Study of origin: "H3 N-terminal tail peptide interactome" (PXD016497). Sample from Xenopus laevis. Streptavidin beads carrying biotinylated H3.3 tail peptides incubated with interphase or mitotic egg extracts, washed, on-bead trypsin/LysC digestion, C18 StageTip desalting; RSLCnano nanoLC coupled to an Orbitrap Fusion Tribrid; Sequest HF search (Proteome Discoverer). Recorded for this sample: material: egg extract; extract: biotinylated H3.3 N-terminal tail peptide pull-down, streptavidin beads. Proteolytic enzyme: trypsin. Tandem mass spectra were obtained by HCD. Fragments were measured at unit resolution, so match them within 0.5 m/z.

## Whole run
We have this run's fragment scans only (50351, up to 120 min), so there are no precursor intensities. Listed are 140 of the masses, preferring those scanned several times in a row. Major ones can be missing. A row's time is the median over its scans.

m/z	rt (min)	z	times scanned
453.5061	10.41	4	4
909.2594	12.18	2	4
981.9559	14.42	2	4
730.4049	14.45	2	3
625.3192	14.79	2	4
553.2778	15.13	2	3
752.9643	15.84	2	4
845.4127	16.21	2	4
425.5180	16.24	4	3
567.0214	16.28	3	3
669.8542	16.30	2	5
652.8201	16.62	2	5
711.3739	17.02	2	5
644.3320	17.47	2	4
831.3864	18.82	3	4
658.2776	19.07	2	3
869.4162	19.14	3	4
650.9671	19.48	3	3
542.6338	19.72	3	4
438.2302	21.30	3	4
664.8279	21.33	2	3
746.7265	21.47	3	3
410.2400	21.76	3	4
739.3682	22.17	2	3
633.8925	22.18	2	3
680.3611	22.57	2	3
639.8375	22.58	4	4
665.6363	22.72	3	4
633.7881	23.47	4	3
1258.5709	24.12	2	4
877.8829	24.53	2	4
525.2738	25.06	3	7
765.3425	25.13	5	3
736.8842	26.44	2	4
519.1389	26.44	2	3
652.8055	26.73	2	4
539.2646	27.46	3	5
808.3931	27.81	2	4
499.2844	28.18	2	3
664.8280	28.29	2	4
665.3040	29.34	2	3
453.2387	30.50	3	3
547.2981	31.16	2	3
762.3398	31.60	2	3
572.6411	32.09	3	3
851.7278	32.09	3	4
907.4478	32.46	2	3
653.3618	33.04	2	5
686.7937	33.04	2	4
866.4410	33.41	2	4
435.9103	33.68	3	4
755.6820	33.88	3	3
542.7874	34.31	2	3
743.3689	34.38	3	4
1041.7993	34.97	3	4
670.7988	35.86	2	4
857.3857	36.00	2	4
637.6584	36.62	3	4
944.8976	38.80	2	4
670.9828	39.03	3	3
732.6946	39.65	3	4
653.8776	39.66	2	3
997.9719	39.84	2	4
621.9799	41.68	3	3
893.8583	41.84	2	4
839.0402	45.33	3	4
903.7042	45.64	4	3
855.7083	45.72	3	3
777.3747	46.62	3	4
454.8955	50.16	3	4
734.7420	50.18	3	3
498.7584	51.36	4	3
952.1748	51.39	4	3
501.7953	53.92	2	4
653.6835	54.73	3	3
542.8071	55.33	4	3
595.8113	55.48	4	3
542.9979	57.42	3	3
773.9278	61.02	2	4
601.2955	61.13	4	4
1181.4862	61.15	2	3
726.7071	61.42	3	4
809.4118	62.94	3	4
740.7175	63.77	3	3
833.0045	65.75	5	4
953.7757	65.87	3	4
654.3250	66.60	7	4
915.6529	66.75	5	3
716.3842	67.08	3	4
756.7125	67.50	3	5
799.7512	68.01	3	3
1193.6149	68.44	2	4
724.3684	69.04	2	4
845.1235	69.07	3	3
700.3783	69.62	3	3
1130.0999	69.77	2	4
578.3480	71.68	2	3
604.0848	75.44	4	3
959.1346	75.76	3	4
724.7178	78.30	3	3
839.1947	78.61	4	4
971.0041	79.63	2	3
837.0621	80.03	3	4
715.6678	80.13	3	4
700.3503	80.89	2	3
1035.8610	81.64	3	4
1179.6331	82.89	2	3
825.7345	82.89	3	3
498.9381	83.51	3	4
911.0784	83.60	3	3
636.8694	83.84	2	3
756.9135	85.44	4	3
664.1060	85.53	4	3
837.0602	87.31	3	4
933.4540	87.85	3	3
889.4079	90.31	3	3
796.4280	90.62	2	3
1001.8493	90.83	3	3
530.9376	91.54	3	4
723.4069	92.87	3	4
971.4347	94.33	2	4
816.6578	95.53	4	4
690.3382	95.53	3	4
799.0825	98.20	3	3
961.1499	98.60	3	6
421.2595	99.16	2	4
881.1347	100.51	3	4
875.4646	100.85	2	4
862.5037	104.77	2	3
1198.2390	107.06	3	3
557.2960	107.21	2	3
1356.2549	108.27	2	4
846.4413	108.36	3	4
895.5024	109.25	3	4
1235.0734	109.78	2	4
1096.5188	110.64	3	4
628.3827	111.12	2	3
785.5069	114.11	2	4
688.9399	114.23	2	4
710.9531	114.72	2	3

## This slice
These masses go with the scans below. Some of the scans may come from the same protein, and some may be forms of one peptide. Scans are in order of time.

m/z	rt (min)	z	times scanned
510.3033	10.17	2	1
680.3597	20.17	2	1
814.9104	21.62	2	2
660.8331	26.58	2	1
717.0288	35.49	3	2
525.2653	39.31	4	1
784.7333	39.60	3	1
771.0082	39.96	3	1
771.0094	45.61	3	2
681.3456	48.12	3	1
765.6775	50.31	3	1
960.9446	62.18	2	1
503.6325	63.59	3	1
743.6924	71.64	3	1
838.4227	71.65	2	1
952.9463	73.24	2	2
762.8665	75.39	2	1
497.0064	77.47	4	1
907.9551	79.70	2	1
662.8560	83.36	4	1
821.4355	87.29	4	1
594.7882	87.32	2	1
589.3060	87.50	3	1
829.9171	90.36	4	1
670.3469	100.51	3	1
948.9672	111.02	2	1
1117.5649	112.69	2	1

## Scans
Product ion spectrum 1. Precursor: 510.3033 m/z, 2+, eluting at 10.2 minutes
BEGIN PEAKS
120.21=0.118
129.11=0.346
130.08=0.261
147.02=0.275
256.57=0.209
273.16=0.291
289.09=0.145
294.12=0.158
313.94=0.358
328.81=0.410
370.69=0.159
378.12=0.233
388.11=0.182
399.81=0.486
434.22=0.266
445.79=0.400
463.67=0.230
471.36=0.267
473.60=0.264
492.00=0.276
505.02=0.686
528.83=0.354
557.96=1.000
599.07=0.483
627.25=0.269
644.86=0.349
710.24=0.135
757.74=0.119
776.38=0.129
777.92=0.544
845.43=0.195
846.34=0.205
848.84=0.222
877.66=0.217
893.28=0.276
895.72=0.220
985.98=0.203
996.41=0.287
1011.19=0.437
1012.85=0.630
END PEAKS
Ion assignments: no assignments
Call: no peptide assigned

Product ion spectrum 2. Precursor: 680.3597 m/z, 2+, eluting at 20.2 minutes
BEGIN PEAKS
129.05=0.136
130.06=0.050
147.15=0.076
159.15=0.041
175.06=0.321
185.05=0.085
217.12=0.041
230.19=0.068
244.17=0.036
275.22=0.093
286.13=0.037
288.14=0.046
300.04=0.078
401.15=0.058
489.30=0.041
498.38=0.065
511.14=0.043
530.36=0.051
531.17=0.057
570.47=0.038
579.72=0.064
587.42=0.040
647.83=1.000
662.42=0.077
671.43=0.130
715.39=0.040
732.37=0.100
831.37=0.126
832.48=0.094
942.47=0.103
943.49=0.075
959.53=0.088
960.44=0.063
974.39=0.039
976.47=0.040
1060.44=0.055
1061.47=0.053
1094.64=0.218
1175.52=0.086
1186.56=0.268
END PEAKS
Ion assignments:
147.15 → y1 +K
275.22 → y2 +K
489.30 → y4 +TL
732.37 → y6 +QD
831.37 → y7 +V
959.53 → y8 +Q
1060.44 → y9 +T
1175.52 → y10 +D
185.05 → b2 +(ac)-AA
300.04 → b3 +D
401.15 → b4 +T
129.05 → y1-18
587.42 → y5-17
715.39 → y6-17
942.47 → y8-17
511.14 → b5-18
671.43 → parent-18(2+)
943.49 → y8-17 13C
960.44 → y8 13C
Call: (ac)-AADTQVQDTLKK, very high, 99%
Source protein: EIF-2-alpha kinase activator GCN1-like (gcn1.S, A0A8J0UA78)

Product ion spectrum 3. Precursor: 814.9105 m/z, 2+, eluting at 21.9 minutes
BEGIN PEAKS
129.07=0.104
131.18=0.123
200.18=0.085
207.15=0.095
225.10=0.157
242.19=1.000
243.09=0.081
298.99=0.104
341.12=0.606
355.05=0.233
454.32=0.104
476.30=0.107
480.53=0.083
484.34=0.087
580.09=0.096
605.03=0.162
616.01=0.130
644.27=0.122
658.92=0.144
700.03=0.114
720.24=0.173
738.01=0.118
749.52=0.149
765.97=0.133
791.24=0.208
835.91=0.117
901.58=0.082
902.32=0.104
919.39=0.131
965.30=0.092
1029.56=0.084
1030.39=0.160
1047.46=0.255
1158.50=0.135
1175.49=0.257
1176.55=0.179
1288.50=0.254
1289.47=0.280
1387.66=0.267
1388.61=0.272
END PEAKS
Ion assignments:
476.30 → y4
720.24 → y6 +DE
791.24 → y7 +A
919.39 → y8 +Q
1047.46 → y9 +Q
1175.49 → y10 +Q
1288.50 → y11 +L
1387.66 → y12 +V
242.19 → b2 +IQ
341.12 → b3 +V
454.32 → b4 +L
129.07 → y1-18
902.32 → y8-17
1030.39 → y9-17
1158.50 → y10-17
749.52 → y13-18(2+)
225.10 → b2-17
1176.55 → y10 13C
1388.61 → y12 13C
Call: IQVLQQQADEAEEK, very high, 99%
Source protein: Uncharacterized protein LOC398952 isoform X2 (tpm3.S, A0A8J1LKM4)

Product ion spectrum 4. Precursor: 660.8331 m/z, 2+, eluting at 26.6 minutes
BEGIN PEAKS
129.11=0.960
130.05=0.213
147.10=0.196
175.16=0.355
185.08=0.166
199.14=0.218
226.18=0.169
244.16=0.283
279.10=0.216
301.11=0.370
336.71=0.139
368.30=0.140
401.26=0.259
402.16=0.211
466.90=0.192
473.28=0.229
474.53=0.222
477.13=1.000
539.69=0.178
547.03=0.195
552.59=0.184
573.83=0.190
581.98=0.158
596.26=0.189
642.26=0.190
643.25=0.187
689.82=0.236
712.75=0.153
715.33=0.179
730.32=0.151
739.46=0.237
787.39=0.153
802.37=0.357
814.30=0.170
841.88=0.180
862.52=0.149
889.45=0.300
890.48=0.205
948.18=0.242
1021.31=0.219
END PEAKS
Ion assignments:
175.16 → y1 +R
473.28 → y4 +AVK
715.33 → y6 +IE
802.37 → y7 +S
889.45 → y8 +S
596.26 → y12(2+)
244.16 → b3 +(ac)-SGG
301.11 → b4 +G
573.83 → b12(2+)
226.18 → b3-18
890.48 → y8 13C
Call: (ac)-SGGGMSSIEAVKR, very high, 99%
Source protein: Uncharacterized protein LOC398952 isoform X2 (tpm3.S, A0A8J1LKM4)

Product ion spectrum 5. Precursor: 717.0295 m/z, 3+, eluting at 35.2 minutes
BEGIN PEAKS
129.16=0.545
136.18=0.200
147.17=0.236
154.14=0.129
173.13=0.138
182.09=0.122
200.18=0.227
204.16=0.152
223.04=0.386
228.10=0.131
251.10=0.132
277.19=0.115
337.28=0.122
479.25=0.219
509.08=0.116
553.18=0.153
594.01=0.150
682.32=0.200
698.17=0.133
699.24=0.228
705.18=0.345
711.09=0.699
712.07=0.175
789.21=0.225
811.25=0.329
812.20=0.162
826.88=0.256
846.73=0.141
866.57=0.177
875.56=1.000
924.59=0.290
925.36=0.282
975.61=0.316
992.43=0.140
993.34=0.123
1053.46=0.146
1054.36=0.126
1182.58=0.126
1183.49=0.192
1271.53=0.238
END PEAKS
Ion assignments:
147.17 → y1 +K
204.16 → y2 +G
479.25 → y4 +FK
992.43 → y9
875.56 → y16(2+)
975.61 → y18(2+) +TV
200.18 → b2 +QA
129.16 → y1-18
866.57 → y16-18(2+)
182.09 → b2-18
826.88 → b16-18(2+)
711.09 → parent-18(3+)
Call: QATVGDVNTDRPGMLDFKGK, very high, 99%
Source protein: Acyl-CoA-binding domain-containing protein 5 (XELAEV_18044325mg, A0A974H3M6)

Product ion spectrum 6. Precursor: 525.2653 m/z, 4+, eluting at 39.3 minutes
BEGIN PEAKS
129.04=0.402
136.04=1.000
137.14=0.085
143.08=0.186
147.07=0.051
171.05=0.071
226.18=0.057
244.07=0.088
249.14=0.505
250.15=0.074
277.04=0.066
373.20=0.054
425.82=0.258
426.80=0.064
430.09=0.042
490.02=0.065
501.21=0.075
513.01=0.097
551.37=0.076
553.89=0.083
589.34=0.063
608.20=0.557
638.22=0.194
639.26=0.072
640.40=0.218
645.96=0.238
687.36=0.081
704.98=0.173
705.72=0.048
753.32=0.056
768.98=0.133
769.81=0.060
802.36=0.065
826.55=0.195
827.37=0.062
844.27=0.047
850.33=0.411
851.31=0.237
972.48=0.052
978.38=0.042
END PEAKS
Ion assignments:
501.21 → y3 +YRY
638.22 → y4 +H
753.32 → y5 +D
850.33 → y6 +P
425.82 → y6(2+)
978.38 → y7 +K
640.40 → y10(2+) +GPF
704.98 → y11(2+) +E
768.98 → y12(2+) +K
513.01 → y12(3+)
826.55 → y13(2+) +D
551.37 → y13(3+)
608.20 → y15(3+) +GL
645.96 → y16(3+) +L
277.04 → b2 +YL
802.36 → b7-17
249.14 → a2
136.04 → immonium Y
639.26 → y4 13C
851.31 → y6 13C
Call: YLGLDKEGPFKPDHYRY, very high, 99%
Source protein: Adenosylhomocysteinase A (ahcy-a, P51893) (or a close relative)

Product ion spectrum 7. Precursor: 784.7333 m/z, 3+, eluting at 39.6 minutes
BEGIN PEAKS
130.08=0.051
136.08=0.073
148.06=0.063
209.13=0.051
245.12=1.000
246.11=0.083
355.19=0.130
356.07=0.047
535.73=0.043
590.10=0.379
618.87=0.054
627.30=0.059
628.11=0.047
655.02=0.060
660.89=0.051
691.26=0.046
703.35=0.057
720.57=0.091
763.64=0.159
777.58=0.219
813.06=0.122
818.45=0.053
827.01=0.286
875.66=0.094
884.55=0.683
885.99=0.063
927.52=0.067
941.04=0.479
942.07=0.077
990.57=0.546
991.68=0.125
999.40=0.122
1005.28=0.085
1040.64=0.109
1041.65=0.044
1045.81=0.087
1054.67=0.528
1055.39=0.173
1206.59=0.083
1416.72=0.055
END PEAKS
Ion assignments:
148.06 → y1 +E
245.12 → y2 +P
691.26 → b6
1206.59 → b10
1416.72 → b12 +PI
777.58 → b13(2+) +H
827.01 → b14(2+) +V
884.55 → b15(2+) +D
941.04 → b16(2+) +I
990.57 → b17(2+) +V
660.89 → b17(3+)
1054.67 → b18(2+) +Q
130.08 → y1-18
355.19 → y3-18
875.66 → b15-18(2+)
1045.81 → b18-18(2+)
590.10 → b15(3+) or b5
Call: YGVNRTEKEEPIHVDIVQPE, very high, 99%
Source protein: Protein farnesyltransferase/geranylgeranyltransferase type-1 subunit alpha (fnta.S, A9ULW7)

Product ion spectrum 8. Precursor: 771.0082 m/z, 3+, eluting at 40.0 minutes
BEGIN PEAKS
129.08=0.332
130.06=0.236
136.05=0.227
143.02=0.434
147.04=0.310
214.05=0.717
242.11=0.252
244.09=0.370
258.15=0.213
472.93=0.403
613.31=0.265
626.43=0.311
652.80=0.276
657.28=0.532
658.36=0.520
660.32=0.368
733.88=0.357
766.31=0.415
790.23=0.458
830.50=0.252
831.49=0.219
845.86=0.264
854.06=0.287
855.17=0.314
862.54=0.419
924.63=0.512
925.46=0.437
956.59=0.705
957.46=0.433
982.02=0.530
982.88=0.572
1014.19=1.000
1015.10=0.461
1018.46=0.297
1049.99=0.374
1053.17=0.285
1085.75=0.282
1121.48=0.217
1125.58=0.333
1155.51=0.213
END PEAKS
Ion assignments:
258.15 → y5(2+)
472.93 → y9(2+)
660.32 → y12(2+) +EMD
733.88 → y13(2+) +M(ox)
862.54 → y15(2+) +EQ
956.59 → y17(2+) +GM
1014.19 → y18(2+) +D
143.02 → b2 +AA
214.05 → b3 +A
1121.48 → b11
613.31 → y16-18(3+) or y16-17(3+)
Call: AAAADGMEQM(ox)EMDESRGGIGLR, moderate, 65% / AAAADGMEQMEM(ox)DESRGGIGLR, very low, 15% / AAAADGM(ox)EQMEMDESRGGIGLR, very low, 10%
Same sequence; the site is what is uncertain.
Source protein: 26S proteasome regulatory subunit 8 (psmc5.L, Q6GQB7)

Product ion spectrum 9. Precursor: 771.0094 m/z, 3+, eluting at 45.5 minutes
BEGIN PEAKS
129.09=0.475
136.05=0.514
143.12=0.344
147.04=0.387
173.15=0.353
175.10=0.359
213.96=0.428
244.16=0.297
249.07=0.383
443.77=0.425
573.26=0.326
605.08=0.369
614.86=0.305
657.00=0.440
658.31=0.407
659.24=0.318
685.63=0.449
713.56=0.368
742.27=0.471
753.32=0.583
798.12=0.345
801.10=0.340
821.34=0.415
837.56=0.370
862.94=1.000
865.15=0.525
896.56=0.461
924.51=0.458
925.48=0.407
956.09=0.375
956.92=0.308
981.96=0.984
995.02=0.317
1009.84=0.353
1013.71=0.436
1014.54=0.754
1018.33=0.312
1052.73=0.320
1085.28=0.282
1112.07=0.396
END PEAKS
Ion assignments:
175.10 → y1 +R
798.12 → y14(2+)
1085.28 → y20(2+)
143.12 → b2 +AA
213.96 → b3 +A
Call: AAAADGMEQM(ox)EMDESRGGIGLR, low, 45% / AAAADGMEQMEM(ox)DESRGGIGLR, very low, 35% / AAAADGM(ox)EQMEMDESRGGIGLR, very low, 10%
Same sequence; the site is what is uncertain.
Source protein: 26S proteasome regulatory subunit 8 (psmc5.L, Q6GQB7)

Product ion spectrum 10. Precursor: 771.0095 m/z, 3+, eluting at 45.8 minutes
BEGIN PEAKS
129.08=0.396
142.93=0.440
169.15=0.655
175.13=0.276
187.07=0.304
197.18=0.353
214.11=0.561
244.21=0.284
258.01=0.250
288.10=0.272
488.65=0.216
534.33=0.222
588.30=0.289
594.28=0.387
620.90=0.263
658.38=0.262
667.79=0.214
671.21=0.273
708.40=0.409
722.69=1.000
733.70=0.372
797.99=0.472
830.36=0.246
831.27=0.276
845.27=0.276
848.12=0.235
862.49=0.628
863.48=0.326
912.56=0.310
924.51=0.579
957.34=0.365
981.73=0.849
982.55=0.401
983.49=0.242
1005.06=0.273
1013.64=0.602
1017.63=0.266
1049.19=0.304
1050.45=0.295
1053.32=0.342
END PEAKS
Ion assignments:
175.13 → y1 +R
288.10 → y2 +L
733.70 → y13(2+)
797.99 → y14(2+) +Q
862.49 → y15(2+) +E
142.93 → b2 +AA
214.11 → b3 +A
588.30 → b7
845.27 → b9 +EQ
1005.06 → y18-18(2+)
Call: AAAADGMEQMEM(ox)DESRGGIGLR, low, 60% / AAAADGMEQM(ox)EMDESRGGIGLR, very low, 25%
Same sequence; the site is what is uncertain.
Source protein: 26S proteasome regulatory subunit 8 (psmc5.L, Q6GQB7)

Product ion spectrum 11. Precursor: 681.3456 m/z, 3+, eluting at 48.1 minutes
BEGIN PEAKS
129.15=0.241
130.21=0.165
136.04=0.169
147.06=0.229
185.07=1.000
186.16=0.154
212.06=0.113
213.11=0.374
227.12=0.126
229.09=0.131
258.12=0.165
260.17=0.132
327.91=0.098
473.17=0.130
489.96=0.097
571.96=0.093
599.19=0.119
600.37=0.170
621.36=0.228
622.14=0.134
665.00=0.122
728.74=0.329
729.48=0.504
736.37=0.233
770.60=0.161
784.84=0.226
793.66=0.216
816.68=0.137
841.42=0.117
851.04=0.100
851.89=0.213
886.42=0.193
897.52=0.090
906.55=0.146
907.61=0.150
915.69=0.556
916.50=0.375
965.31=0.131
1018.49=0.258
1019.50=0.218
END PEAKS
Ion assignments:
147.06 → y1 +K
260.17 → y2 +I
600.37 → y5 +RIA
1018.49 → y9
728.74 → y13(2+)
793.66 → y14(2+) +E
851.04 → y15(2+) +D
915.69 → y16(2+) +E
965.31 → y17(2+) +V
213.11 → b2 +IV
129.15 → y1-18
897.52 → y8-18
906.55 → y16-18(2+)
185.07 → a2
Call: IVEDEPNNICEADRIAIK, very high, 99%
Source protein: a variant or close relative of Exportin-2 (cse1l, Q6GMY9)

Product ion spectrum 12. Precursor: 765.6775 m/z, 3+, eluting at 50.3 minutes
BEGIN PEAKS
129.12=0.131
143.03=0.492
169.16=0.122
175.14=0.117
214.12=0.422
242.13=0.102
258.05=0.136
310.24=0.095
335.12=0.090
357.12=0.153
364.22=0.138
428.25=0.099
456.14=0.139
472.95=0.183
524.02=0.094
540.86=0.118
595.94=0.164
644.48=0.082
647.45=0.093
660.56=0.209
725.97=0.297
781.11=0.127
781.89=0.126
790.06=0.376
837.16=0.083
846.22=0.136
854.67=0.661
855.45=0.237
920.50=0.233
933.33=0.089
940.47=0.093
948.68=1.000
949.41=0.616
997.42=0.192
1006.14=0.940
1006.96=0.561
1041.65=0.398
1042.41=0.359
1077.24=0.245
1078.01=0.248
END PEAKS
Ion assignments:
175.14 → y1 +R
472.95 → y9(2+)
595.94 → y11(2+) +MD
660.56 → y12(2+) +E
725.97 → y13(2+) +M
790.06 → y14(2+) +Q
854.67 → y15(2+) +E
948.68 → y17(2+) +GM
1006.14 → y18(2+) +D
1041.65 → y19(2+) +A
1077.24 → y20(2+) +A
143.03 → b2 +AA
214.12 → b3 +A
781.11 → y14-18(2+)
Call: AAAADGMEQMEMDESRGGIGLR, very high, 99%
Source protein: 26S proteasome regulatory subunit 8 (psmc5.L, Q6GQB7)

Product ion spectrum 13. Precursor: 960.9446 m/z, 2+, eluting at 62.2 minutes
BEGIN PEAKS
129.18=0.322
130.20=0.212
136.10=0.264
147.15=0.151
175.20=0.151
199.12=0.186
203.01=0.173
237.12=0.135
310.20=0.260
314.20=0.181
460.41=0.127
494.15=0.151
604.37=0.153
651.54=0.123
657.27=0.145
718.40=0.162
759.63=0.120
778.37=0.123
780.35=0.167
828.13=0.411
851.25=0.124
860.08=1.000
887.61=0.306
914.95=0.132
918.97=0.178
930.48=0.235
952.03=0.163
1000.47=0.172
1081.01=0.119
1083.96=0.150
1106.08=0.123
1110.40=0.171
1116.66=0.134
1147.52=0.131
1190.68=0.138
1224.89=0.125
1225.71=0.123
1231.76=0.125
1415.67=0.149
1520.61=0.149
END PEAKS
Ion assignments:
147.15 → y1 +K
310.20 → y2 +Y
494.15 → y4 +AL
657.27 → y5 +Y
887.61 → y7 +ET
1000.47 → y8 +L
1147.52 → y9 +M(ox)
1520.61 → y12 +DEE
860.08 → y14(2+) +PT
203.01 → b2 +TT
129.18 → y1-18
175.20 → a2
952.03 → parent-18(2+)
136.10 → immonium Y
Call: TTPTDEEM(ox)LETYALYK, very high, 99%
Source protein: a variant or close relative of Acyl-CoA-binding domain-containing protein 5 (XELAEV_18044325mg, A0A974H3M6)

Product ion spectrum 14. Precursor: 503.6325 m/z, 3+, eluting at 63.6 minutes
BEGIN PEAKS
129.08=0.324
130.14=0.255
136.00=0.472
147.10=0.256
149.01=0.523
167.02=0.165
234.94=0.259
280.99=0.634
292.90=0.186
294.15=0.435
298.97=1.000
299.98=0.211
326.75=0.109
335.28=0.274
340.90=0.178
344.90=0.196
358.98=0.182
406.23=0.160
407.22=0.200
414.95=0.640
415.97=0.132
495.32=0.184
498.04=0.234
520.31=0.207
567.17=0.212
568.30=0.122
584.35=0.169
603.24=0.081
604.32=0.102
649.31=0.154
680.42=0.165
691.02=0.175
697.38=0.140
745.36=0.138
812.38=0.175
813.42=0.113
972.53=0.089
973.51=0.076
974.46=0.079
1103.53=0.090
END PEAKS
Ion assignments:
147.10 → y1 +K
294.15 → y2 +F
407.22 → y3 +L
520.31 → y4 +L
649.31 → y5 +E
812.38 → y6 +Y
691.02 → y11(2+)
584.35 → b5
292.90 → b5(2+)
697.38 → b6 +I
129.08 → y1-18
680.42 → b6-17
972.53 → b8-17
495.32 → b4-18 or b8(2+)
136.00 → immonium Y
813.42 → y6 13C
Call: KDRIAIYELLFK, very high, 99%
Source protein: Small ribosomal subunit protein eS10 (rps10, Q07254)

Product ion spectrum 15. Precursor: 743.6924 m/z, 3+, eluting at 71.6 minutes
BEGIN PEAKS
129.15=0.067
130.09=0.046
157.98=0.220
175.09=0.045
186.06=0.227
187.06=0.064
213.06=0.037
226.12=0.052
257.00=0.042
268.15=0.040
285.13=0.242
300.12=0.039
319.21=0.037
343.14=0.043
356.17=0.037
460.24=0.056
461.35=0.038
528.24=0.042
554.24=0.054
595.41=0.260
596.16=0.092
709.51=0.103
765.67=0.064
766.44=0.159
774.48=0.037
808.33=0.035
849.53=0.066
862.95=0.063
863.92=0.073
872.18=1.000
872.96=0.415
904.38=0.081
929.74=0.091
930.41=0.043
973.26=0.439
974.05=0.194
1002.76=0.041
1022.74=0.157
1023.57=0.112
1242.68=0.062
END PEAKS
Ion assignments:
175.09 → y1 +R
460.24 → y3 +ER
904.38 → y7
595.41 → y10(2+) +GLD
709.51 → y12(2+) +LD
872.18 → y15(2+) +PDI
929.74 → y16(2+) +D
973.26 → y17(2+) +S
1022.74 → y18(2+) +V
186.06 → b2 +NA
285.13 → b3 +V
862.95 → y15-18(2+)
268.15 → b3-17
257.00 → a3
157.98 → a2 or y1-17
Call: NAVSDPDILDGLDLSEDERR, very high, 99%
Source protein: Eukaryotic translation initiation factor 2 subunit 1 (eif2s1, Q7ZTK4)

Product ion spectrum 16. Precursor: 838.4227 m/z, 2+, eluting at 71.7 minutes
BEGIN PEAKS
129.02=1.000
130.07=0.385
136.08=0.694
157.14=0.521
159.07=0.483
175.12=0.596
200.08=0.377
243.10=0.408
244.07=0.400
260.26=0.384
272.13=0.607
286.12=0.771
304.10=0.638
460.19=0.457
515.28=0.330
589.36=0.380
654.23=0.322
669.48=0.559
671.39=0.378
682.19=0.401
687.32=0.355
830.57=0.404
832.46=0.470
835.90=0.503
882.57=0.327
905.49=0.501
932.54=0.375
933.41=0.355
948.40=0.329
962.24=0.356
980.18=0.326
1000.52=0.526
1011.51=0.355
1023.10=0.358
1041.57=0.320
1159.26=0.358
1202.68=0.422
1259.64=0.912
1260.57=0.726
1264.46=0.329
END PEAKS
Ion assignments:
260.26 → y2 +IK
460.19 → y4 +SL
589.36 → y5 +E
932.54 → y8 +DEV
1202.68 → y11 +GNV
1259.64 → y12 +G
175.12 → b2 +SS
304.10 → b3 +E
129.02 → y1-18
157.14 → b2-18
286.12 → b3-18
1260.57 → y12 13C
Call: SSELGGNVDEVESLIK, very high, 99%
Source protein: Spectrin beta chain (LOC108715130, A0A8J0V5P5)

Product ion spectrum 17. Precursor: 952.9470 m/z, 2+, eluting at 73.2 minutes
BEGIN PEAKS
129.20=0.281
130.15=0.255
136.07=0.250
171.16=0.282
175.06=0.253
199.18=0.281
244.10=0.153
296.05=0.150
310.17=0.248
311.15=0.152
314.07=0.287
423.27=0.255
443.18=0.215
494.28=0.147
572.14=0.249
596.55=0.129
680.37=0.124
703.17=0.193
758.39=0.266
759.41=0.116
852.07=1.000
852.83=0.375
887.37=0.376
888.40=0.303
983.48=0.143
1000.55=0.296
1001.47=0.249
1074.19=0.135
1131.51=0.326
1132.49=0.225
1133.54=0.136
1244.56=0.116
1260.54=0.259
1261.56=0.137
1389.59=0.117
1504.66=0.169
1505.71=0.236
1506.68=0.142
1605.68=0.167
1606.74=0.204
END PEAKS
Against scan 13, this peptide measures about 16.00 Da lighter. Recurring here: that scan's y2, y4, y7 and y8. Shifted by that mass, divided by the ion's charge: scan 13's y9 to 1131.51, y12 to 1504.66, y14(2+) to 852.07.
Ion assignments:
310.17 → y2 +YK
423.27 → y3 +L
494.28 → y4 +A
758.39 → y6 +TY
887.37 → y7 +E
1000.55 → y8 +L
1131.51 → y9 +M
1260.54 → y10 +E
1389.59 → y11 +E
1504.66 → y12 +D
1605.68 → y13 +T
852.07 → y14(2+) +P
983.48 → y8-17
175.06 → a2
136.07 → immonium Y
759.41 → y6 13C
1132.49 → y9 13C
1261.56 → y10 13C
1606.74 → y13 13C
Call: TTPTDEEMLETYALYK, very high, 99%
Source protein: a variant or close relative of Acyl-CoA-binding domain-containing protein 5 (XELAEV_18044325mg, A0A974H3M6)

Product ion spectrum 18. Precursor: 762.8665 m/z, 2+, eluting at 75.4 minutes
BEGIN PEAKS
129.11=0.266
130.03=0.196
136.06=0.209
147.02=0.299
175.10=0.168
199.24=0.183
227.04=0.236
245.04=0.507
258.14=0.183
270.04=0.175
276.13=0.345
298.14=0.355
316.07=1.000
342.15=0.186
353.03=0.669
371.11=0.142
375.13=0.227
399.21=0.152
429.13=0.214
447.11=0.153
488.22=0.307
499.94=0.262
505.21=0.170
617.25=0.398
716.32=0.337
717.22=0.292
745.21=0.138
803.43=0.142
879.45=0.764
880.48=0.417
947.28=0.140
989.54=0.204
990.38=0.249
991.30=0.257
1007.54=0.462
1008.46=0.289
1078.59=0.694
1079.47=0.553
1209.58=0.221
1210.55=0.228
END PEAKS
Ion assignments:
147.02 → y1 +K
276.13 → y2 +E
375.13 → y3 +V
488.22 → y4 +L
617.25 → y5 +E
716.32 → y6 +V
879.45 → y7 +Y
1007.54 → y8 +Q
1078.59 → y9 +A
1209.58 → y10 +M
245.04 → b2 +ED
316.07 → b3 +A
447.11 → b4 +M
129.11 → y1-18
258.14 → y2-18
989.54 → y8-18
990.38 → y8-17
227.04 → b2-18
298.14 → b3-18
429.13 → b4-18
136.06 → immonium Y
880.48 → y7 13C
1008.46 → y8 13C
1079.47 → y9 13C
Call: EDAMAQYVELVEK, very high, 99%
Source protein: a variant or close relative of Acyl-CoA-binding domain-containing protein 5 (XELAEV_18044325mg, A0A974H3M6)

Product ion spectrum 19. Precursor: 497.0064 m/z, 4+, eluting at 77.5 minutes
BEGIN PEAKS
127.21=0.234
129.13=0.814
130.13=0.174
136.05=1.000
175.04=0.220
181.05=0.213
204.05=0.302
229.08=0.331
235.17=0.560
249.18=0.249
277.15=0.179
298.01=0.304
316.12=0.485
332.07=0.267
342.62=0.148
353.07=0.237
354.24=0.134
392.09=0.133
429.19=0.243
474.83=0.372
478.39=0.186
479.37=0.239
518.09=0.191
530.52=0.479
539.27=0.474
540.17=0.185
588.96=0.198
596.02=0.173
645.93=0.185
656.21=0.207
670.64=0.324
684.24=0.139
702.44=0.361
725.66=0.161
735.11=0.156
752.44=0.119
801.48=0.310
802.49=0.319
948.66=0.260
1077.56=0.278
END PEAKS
Ion assignments:
204.05 → y2 +GK
332.07 → y3 +K
702.44 → y6 +EKL
801.48 → y7 +V
948.66 → y8 +F
474.83 → y8(2+)
1077.56 → y9 +E
539.27 → y9(2+)
588.96 → y10(2+) +V
670.64 → y11(2+) +Y
316.12 → b3 +EDA
518.09 → b5 +MA
129.13 → y1-18
298.01 → b3-18
429.19 → b4-18
136.05 → immonium Y
Call: EDAMAQYVEFVEKLKGK, very high, 99%
Source protein: Acyl-CoA-binding domain-containing protein 5 (XELAEV_18044325mg, A0A974H3M6)

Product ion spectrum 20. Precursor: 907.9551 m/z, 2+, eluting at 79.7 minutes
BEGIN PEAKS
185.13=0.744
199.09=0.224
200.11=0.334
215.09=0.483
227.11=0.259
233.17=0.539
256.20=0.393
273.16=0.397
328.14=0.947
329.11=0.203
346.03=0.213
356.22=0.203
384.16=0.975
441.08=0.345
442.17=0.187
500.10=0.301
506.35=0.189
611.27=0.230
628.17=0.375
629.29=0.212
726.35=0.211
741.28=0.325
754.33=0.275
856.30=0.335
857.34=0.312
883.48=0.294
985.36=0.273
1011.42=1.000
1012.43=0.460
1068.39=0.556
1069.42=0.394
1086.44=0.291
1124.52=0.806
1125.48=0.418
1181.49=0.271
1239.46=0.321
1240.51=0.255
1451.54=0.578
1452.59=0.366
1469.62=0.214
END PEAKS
Ion assignments:
233.17 → y2 +LT
346.03 → y3 +I
185.13 → b2 +IA
256.20 → b3 +A
384.16 → b4 +Q
754.33 → b8
883.48 → b9 +E
1011.42 → b10 +Q
1124.52 → b11 +I
1239.46 → b12 +D
1469.62 → b14 +ET
356.22 → a4
726.35 → a8
1012.43 → b10 13C
1125.48 → b11 13C
1240.51 → b12 13C
Call: IAAQPDSAEQIDETILT, very high, 99%
Source protein: a variant or close relative of EIF-2-alpha kinase activator GCN1-like (gcn1.S, A0A8J0UA78)

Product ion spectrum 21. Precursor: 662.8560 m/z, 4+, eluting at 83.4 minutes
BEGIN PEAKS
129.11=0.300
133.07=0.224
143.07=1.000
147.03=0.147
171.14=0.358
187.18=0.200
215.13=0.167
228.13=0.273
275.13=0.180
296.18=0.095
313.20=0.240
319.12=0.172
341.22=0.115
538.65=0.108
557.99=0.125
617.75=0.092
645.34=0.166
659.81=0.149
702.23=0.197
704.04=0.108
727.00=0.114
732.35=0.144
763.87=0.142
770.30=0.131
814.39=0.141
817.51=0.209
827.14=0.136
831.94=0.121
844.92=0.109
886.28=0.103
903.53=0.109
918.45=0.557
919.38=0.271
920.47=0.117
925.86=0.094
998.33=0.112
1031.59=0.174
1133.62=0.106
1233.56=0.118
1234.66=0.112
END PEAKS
Ion assignments:
147.03 → y1 +K
275.13 → y2 +K
817.51 → y7
918.45 → y8 +T
1031.59 → y9 +L
1233.56 → y11 +TT
998.33 → y17(2+)
732.35 → y19(3+) +SL
770.30 → y20(3+) +L
827.14 → y22(3+) +GI
171.14 → b2 +GL
228.13 → b3 +G
341.22 → b4 +I
129.11 → y1-18
143.07 → a2
313.20 → a4
919.38 → y8 13C
1234.66 → y11 13C
Call: GLGILSLKQQDMMTTLTDAIQDKK, very high, 99%
Source protein: EIF-2-alpha kinase activator GCN1-like (gcn1.S, A0A8J0UA78)

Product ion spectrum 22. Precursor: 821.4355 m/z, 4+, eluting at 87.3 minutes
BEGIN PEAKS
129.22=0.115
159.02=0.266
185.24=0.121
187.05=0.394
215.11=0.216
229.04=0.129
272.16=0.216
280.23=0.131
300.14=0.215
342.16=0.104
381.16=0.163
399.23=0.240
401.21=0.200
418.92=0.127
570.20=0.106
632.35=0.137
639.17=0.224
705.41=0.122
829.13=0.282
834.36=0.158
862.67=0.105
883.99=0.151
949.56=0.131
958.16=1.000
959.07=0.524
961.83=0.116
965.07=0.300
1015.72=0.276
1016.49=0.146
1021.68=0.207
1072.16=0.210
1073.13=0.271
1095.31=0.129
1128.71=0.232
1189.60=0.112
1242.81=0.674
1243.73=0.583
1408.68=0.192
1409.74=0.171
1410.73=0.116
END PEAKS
Ion assignments:
632.35 → y6
834.36 → y8 +SD
1408.68 → y13
958.16 → y18(2+)
639.17 → y18(3+)
1015.72 → y19(2+) +D
1072.16 → y20(2+) +L
1128.71 → y21(2+) +L
1242.81 → y23(2+) +PM
862.67 → y24(3+) +T
961.83 → y27(3+) +PSL
187.05 → b2 +SV
300.14 → b3 +I
401.21 → b4 +T
159.02 → a2
272.16 → a3
1409.74 → y13 13C
Call: SVITPSLTPMLLDPNSAHPNLHLSDGLTSVR, high, 90%
Source protein: Nuclear factor 7, ovary (Q91431)

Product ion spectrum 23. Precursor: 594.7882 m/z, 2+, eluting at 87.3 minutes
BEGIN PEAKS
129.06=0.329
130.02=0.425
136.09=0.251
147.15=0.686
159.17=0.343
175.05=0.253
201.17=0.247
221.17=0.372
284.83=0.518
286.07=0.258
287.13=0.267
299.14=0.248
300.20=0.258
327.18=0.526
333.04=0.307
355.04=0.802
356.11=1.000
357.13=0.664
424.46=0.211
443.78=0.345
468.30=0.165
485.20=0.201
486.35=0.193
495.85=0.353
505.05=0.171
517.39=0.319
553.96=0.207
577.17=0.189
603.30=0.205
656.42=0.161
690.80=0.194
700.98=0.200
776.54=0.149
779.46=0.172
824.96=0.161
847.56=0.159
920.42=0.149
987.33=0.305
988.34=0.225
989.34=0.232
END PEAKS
Ion assignments:
147.15 → y1 +K
333.04 → y2 +W
517.39 → y4 +PS
201.17 → b2 +EA
129.06 → y1-18
159.17 → immonium W
Call: EAWGDLPSWK, low, 60%
Source protein: LOC446273 protein (LOC446273, Q6AX24), if the peptide is right

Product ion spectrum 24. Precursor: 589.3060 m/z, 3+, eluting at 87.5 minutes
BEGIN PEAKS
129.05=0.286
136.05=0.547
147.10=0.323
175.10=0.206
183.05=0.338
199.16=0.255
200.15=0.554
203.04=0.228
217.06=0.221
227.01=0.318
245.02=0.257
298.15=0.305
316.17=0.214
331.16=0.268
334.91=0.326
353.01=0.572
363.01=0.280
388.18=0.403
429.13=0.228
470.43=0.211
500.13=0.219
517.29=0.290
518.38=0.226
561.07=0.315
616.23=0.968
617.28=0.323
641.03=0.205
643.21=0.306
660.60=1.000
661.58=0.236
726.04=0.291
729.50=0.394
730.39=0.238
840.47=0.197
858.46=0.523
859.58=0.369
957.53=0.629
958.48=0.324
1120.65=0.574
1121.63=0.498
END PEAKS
Compared with scan 18, this peptide measures about 241.18 Da heavier. The peaks in common include scan 18's b2, b3 and y1. Moved by the same mass: scan 18's y2 to 517.29 (y4 here), y4 to 729.50 (y6 here), y5 to 858.46 (y7 here), y6 to 957.53 (y8 here), y7 to 1120.65 (y9 here).
Ion assignments:
147.10 → y1 +K
388.18 → y3 +KL
517.29 → y4 +E
729.50 → y6 +LV
858.46 → y7 +E
957.53 → y8 +V
1120.65 → y9 +Y
561.07 → y9(2+)
660.60 → y11(2+) +AQ
726.04 → y12(2+) +M
245.02 → b2 +ED
316.17 → b3 +A
129.05 → y1-18
840.47 → y7-18
470.43 → y8-18(2+)
227.01 → b2-18
429.13 → b4-18
500.13 → b5-18
217.06 → a2
616.23 → y5 or b11-18(2+)
136.05 → immonium Y
730.39 → y6 13C
859.58 → y7 13C
958.48 → y8 13C
1121.63 → y9 13C
Call: EDAMAQYVELVEKLK, very high, 99%
Source protein: a variant or close relative of Acyl-CoA-binding domain-containing protein 5 (XELAEV_18044325mg, A0A974H3M6)

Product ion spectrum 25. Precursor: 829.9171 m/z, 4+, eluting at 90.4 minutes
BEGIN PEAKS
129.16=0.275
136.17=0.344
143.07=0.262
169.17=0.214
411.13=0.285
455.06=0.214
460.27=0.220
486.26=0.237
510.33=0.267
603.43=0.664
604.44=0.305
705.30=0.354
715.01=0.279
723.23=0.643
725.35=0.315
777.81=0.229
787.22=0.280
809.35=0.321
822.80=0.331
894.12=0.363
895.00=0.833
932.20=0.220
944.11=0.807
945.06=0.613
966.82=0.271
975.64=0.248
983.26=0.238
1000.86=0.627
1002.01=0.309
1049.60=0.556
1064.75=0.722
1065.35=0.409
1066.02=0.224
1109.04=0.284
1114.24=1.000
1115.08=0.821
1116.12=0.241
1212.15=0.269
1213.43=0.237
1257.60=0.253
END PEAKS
Ion assignments:
944.11 → y14(2+)
1000.86 → y15(2+) +I
1064.75 → y16(2+) +Q
1114.24 → y17(2+) +V
1212.15 → y19(2+) +PV
1049.60 → y26(3+)
510.33 → b5
143.07 → a2
136.17 → immonium Y
Call: AVPQNDGPNPVVQIVYSEKFRDVYDYFR picked at isotope +1, high, 90%
Source protein: a variant or close relative of Protein farnesyltransferase/geranylgeranyltransferase type-1 subunit alpha (fnta.S, A9ULW7)

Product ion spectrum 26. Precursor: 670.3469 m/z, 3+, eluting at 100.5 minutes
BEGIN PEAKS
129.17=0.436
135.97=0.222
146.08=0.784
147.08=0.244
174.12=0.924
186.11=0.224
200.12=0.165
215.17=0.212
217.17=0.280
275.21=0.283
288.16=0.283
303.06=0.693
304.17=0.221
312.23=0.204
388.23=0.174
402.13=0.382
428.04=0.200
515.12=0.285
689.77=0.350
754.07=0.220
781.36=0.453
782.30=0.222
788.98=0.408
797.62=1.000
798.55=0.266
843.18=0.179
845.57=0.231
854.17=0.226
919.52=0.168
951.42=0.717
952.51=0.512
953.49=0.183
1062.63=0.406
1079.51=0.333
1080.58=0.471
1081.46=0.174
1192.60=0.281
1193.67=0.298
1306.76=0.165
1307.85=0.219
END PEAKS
Ion assignments:
147.08 → y1 +K
275.21 → y2 +K
388.23 → y3 +L
781.36 → y6 +TEY
951.42 → y8 +GL
1079.51 → y9 +Q
1192.60 → y10 +L
1306.76 → y11 +N
689.77 → y12(2+) +A
754.07 → y13(2+) +E
797.62 → y14(2+) +S
854.17 → y15(2+) +L
174.12 → b1 +(ac)-M
303.06 → b2 +E
146.08 → a1
135.97 → immonium Y
782.30 → y6 13C
952.51 → y8 13C
Call: (ac)-MELSEANLQGLTEYLKK, very high, 99%
Source protein: a variant or close relative of Exportin-2 (cse1l, Q6GMY9)

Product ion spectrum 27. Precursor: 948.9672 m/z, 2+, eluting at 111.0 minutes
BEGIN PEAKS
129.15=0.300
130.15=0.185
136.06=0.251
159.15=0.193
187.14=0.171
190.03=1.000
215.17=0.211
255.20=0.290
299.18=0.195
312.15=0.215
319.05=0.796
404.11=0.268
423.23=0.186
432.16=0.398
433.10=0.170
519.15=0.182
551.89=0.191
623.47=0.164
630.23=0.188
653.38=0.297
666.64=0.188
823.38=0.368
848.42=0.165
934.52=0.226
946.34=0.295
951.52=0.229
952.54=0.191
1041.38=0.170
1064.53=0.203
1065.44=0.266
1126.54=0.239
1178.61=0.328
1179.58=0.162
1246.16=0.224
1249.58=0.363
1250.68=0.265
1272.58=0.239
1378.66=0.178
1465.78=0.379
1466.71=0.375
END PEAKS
Ion assignments:
423.23 → y3 +YLK
653.38 → y5 +TE
823.38 → y7 +GL
951.52 → y8 +Q
1064.53 → y9 +L
1178.61 → y10 +N
1249.58 → y11 +A
1378.66 → y12 +E
1465.78 → y13 +S
190.03 → b1 +(ac)-M(ox)
319.05 → b2 +E
432.16 → b3 +L
519.15 → b4 +S
946.34 → b8
129.15 → y1-18
934.52 → y8-17
630.23 → b5-18
404.11 → a3
136.06 → immonium Y
1179.58 → y10 13C
1250.68 → y11 13C
1466.71 → y13 13C
Call: (ac)-M(ox)ELSEANLQGLTEYLK, very high, 99%
Source protein: a variant or close relative of Exportin-2 (cse1l, Q6GMY9)

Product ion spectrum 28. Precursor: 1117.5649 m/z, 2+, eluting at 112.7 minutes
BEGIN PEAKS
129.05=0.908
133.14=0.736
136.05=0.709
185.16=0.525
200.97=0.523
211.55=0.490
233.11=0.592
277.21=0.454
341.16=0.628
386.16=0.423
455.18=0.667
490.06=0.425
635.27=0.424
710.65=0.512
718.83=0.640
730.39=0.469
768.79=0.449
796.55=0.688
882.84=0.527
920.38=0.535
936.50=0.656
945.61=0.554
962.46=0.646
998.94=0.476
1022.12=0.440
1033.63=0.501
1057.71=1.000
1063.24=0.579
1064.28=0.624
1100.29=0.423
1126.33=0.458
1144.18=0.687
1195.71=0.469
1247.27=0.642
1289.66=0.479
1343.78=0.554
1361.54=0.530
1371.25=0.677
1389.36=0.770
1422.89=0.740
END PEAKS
Ion assignments:
1361.54 → y13
Call: M(ox)QIHFTVLNGLTGDESKATR, very low, 20% / SLQSENATLRITNSELSGSAR, very low, 10%
More than one sequence is compatible with the scan.
Source protein: Protein TOPAZ1 (topaz1.L, A0A1L8FWF9), if the peptide is right

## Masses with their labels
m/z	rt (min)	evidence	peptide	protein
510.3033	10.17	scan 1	no label	-
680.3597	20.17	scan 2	(ac)-AADTQVQDTLKK	gcn1.S
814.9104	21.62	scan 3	IQVLQQQADEAEEK	tpm3.S
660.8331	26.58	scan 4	(ac)-SGGGMSSIEAVKR	tpm3.S
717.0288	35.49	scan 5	QATVGDVNTDRPGMLDFKGK	Acyl-CoA-binding domain-containing protein 5 (A0A974H3M6)
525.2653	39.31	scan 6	YLGLDKEGPFKPDHYRY	ahcy-a (or a close relative)
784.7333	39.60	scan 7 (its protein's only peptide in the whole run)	YGVNRTEKEEPIHVDIVQPE	fnta.S (rests on one peptide)
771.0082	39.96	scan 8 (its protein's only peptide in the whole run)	AAAADGMEQM(ox)EMDESRGGIGLR (site uncertain)	psmc5.L (rests on one peptide)
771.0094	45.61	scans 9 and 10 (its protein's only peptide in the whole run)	AAAADGMEQMEM(ox)DESRGGIGLR (site uncertain)	psmc5.L (rests on one peptide)
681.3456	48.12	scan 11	IVEDEPNNICEADRIAIK	a variant or close relative of cse1l
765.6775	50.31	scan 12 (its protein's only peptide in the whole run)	AAAADGMEQMEMDESRGGIGLR	psmc5.L (rests on one peptide)
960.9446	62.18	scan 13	TTPTDEEM(ox)LETYALYK	a variant or close relative of Acyl-CoA-binding domain-containing protein 5 (A0A974H3M6)
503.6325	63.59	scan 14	KDRIAIYELLFK	rps10
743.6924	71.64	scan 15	NAVSDPDILDGLDLSEDERR	eif2s1
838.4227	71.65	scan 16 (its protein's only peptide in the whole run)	SSELGGNVDEVESLIK	Spectrin beta chain (A0A8J0V5P5) (rests on one peptide)
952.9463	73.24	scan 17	TTPTDEEMLETYALYK	a variant or close relative of Acyl-CoA-binding domain-containing protein 5 (A0A974H3M6)
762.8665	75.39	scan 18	EDAMAQYVELVEK	a variant or close relative of Acyl-CoA-binding domain-containing protein 5 (A0A974H3M6)
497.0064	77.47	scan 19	EDAMAQYVEFVEKLKGK	Acyl-CoA-binding domain-containing protein 5 (A0A974H3M6)
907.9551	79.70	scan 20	IAAQPDSAEQIDETILT	a variant or close relative of gcn1.S
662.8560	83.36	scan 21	GLGILSLKQQDMMTTLTDAIQDKK	gcn1.S
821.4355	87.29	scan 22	SVITPSLTPMLLDPNSAHPNLHLSDGLTSVR	Nuclear factor 7, ovary (Q91431)
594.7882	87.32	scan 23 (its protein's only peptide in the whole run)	EAWGDLPSWK (uncertain)	LOC446273 protein (Q6AX24), if the peptide is right (rests on one peptide)
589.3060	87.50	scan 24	EDAMAQYVELVEKLK	a variant or close relative of Acyl-CoA-binding domain-containing protein 5 (A0A974H3M6)
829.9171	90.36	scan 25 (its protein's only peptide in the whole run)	AVPQNDGPNPVVQIVYSEKFRDVYDYFR picked at isotope +1	a variant or close relative of fnta.S (rests on one peptide)
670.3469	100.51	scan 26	(ac)-MELSEANLQGLTEYLKK	a variant or close relative of cse1l
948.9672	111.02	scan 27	(ac)-M(ox)ELSEANLQGLTEYLK	a variant or close relative of cse1l
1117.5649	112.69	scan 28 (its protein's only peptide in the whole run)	M(ox)QIHFTVLNGLTGDESKATR (only a guess)	topaz1.L, if the peptide is right (rests on one peptide)

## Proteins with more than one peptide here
- Scans 2, 20 and 21: 3 peptides of EIF-2-alpha kinase activator GCN1-like (gcn1.S, A0A8J0UA78) or of its close relatives.
- Scans 3 and 4: 2 peptides of Uncharacterized protein LOC398952 isoform X2 (tpm3.S, A0A8J1LKM4). These scans cover residues 2-14 and 16-29 of its 271 residues.
- Scans 5, 13, 17, 18, 19 and 24: 5 peptides of Acyl-CoA-binding domain-containing protein 5 (XELAEV_18044325mg, A0A974H3M6) or of its close relatives.
- Scans 7 and 25: 2 peptides of Protein farnesyltransferase/geranylgeranyltransferase type-1 subunit alpha (fnta.S, A9ULW7) or of its close relatives.
- Scans 11, 26 and 27: 3 peptides of Exportin-2 (cse1l, Q6GMY9) or of its close relatives.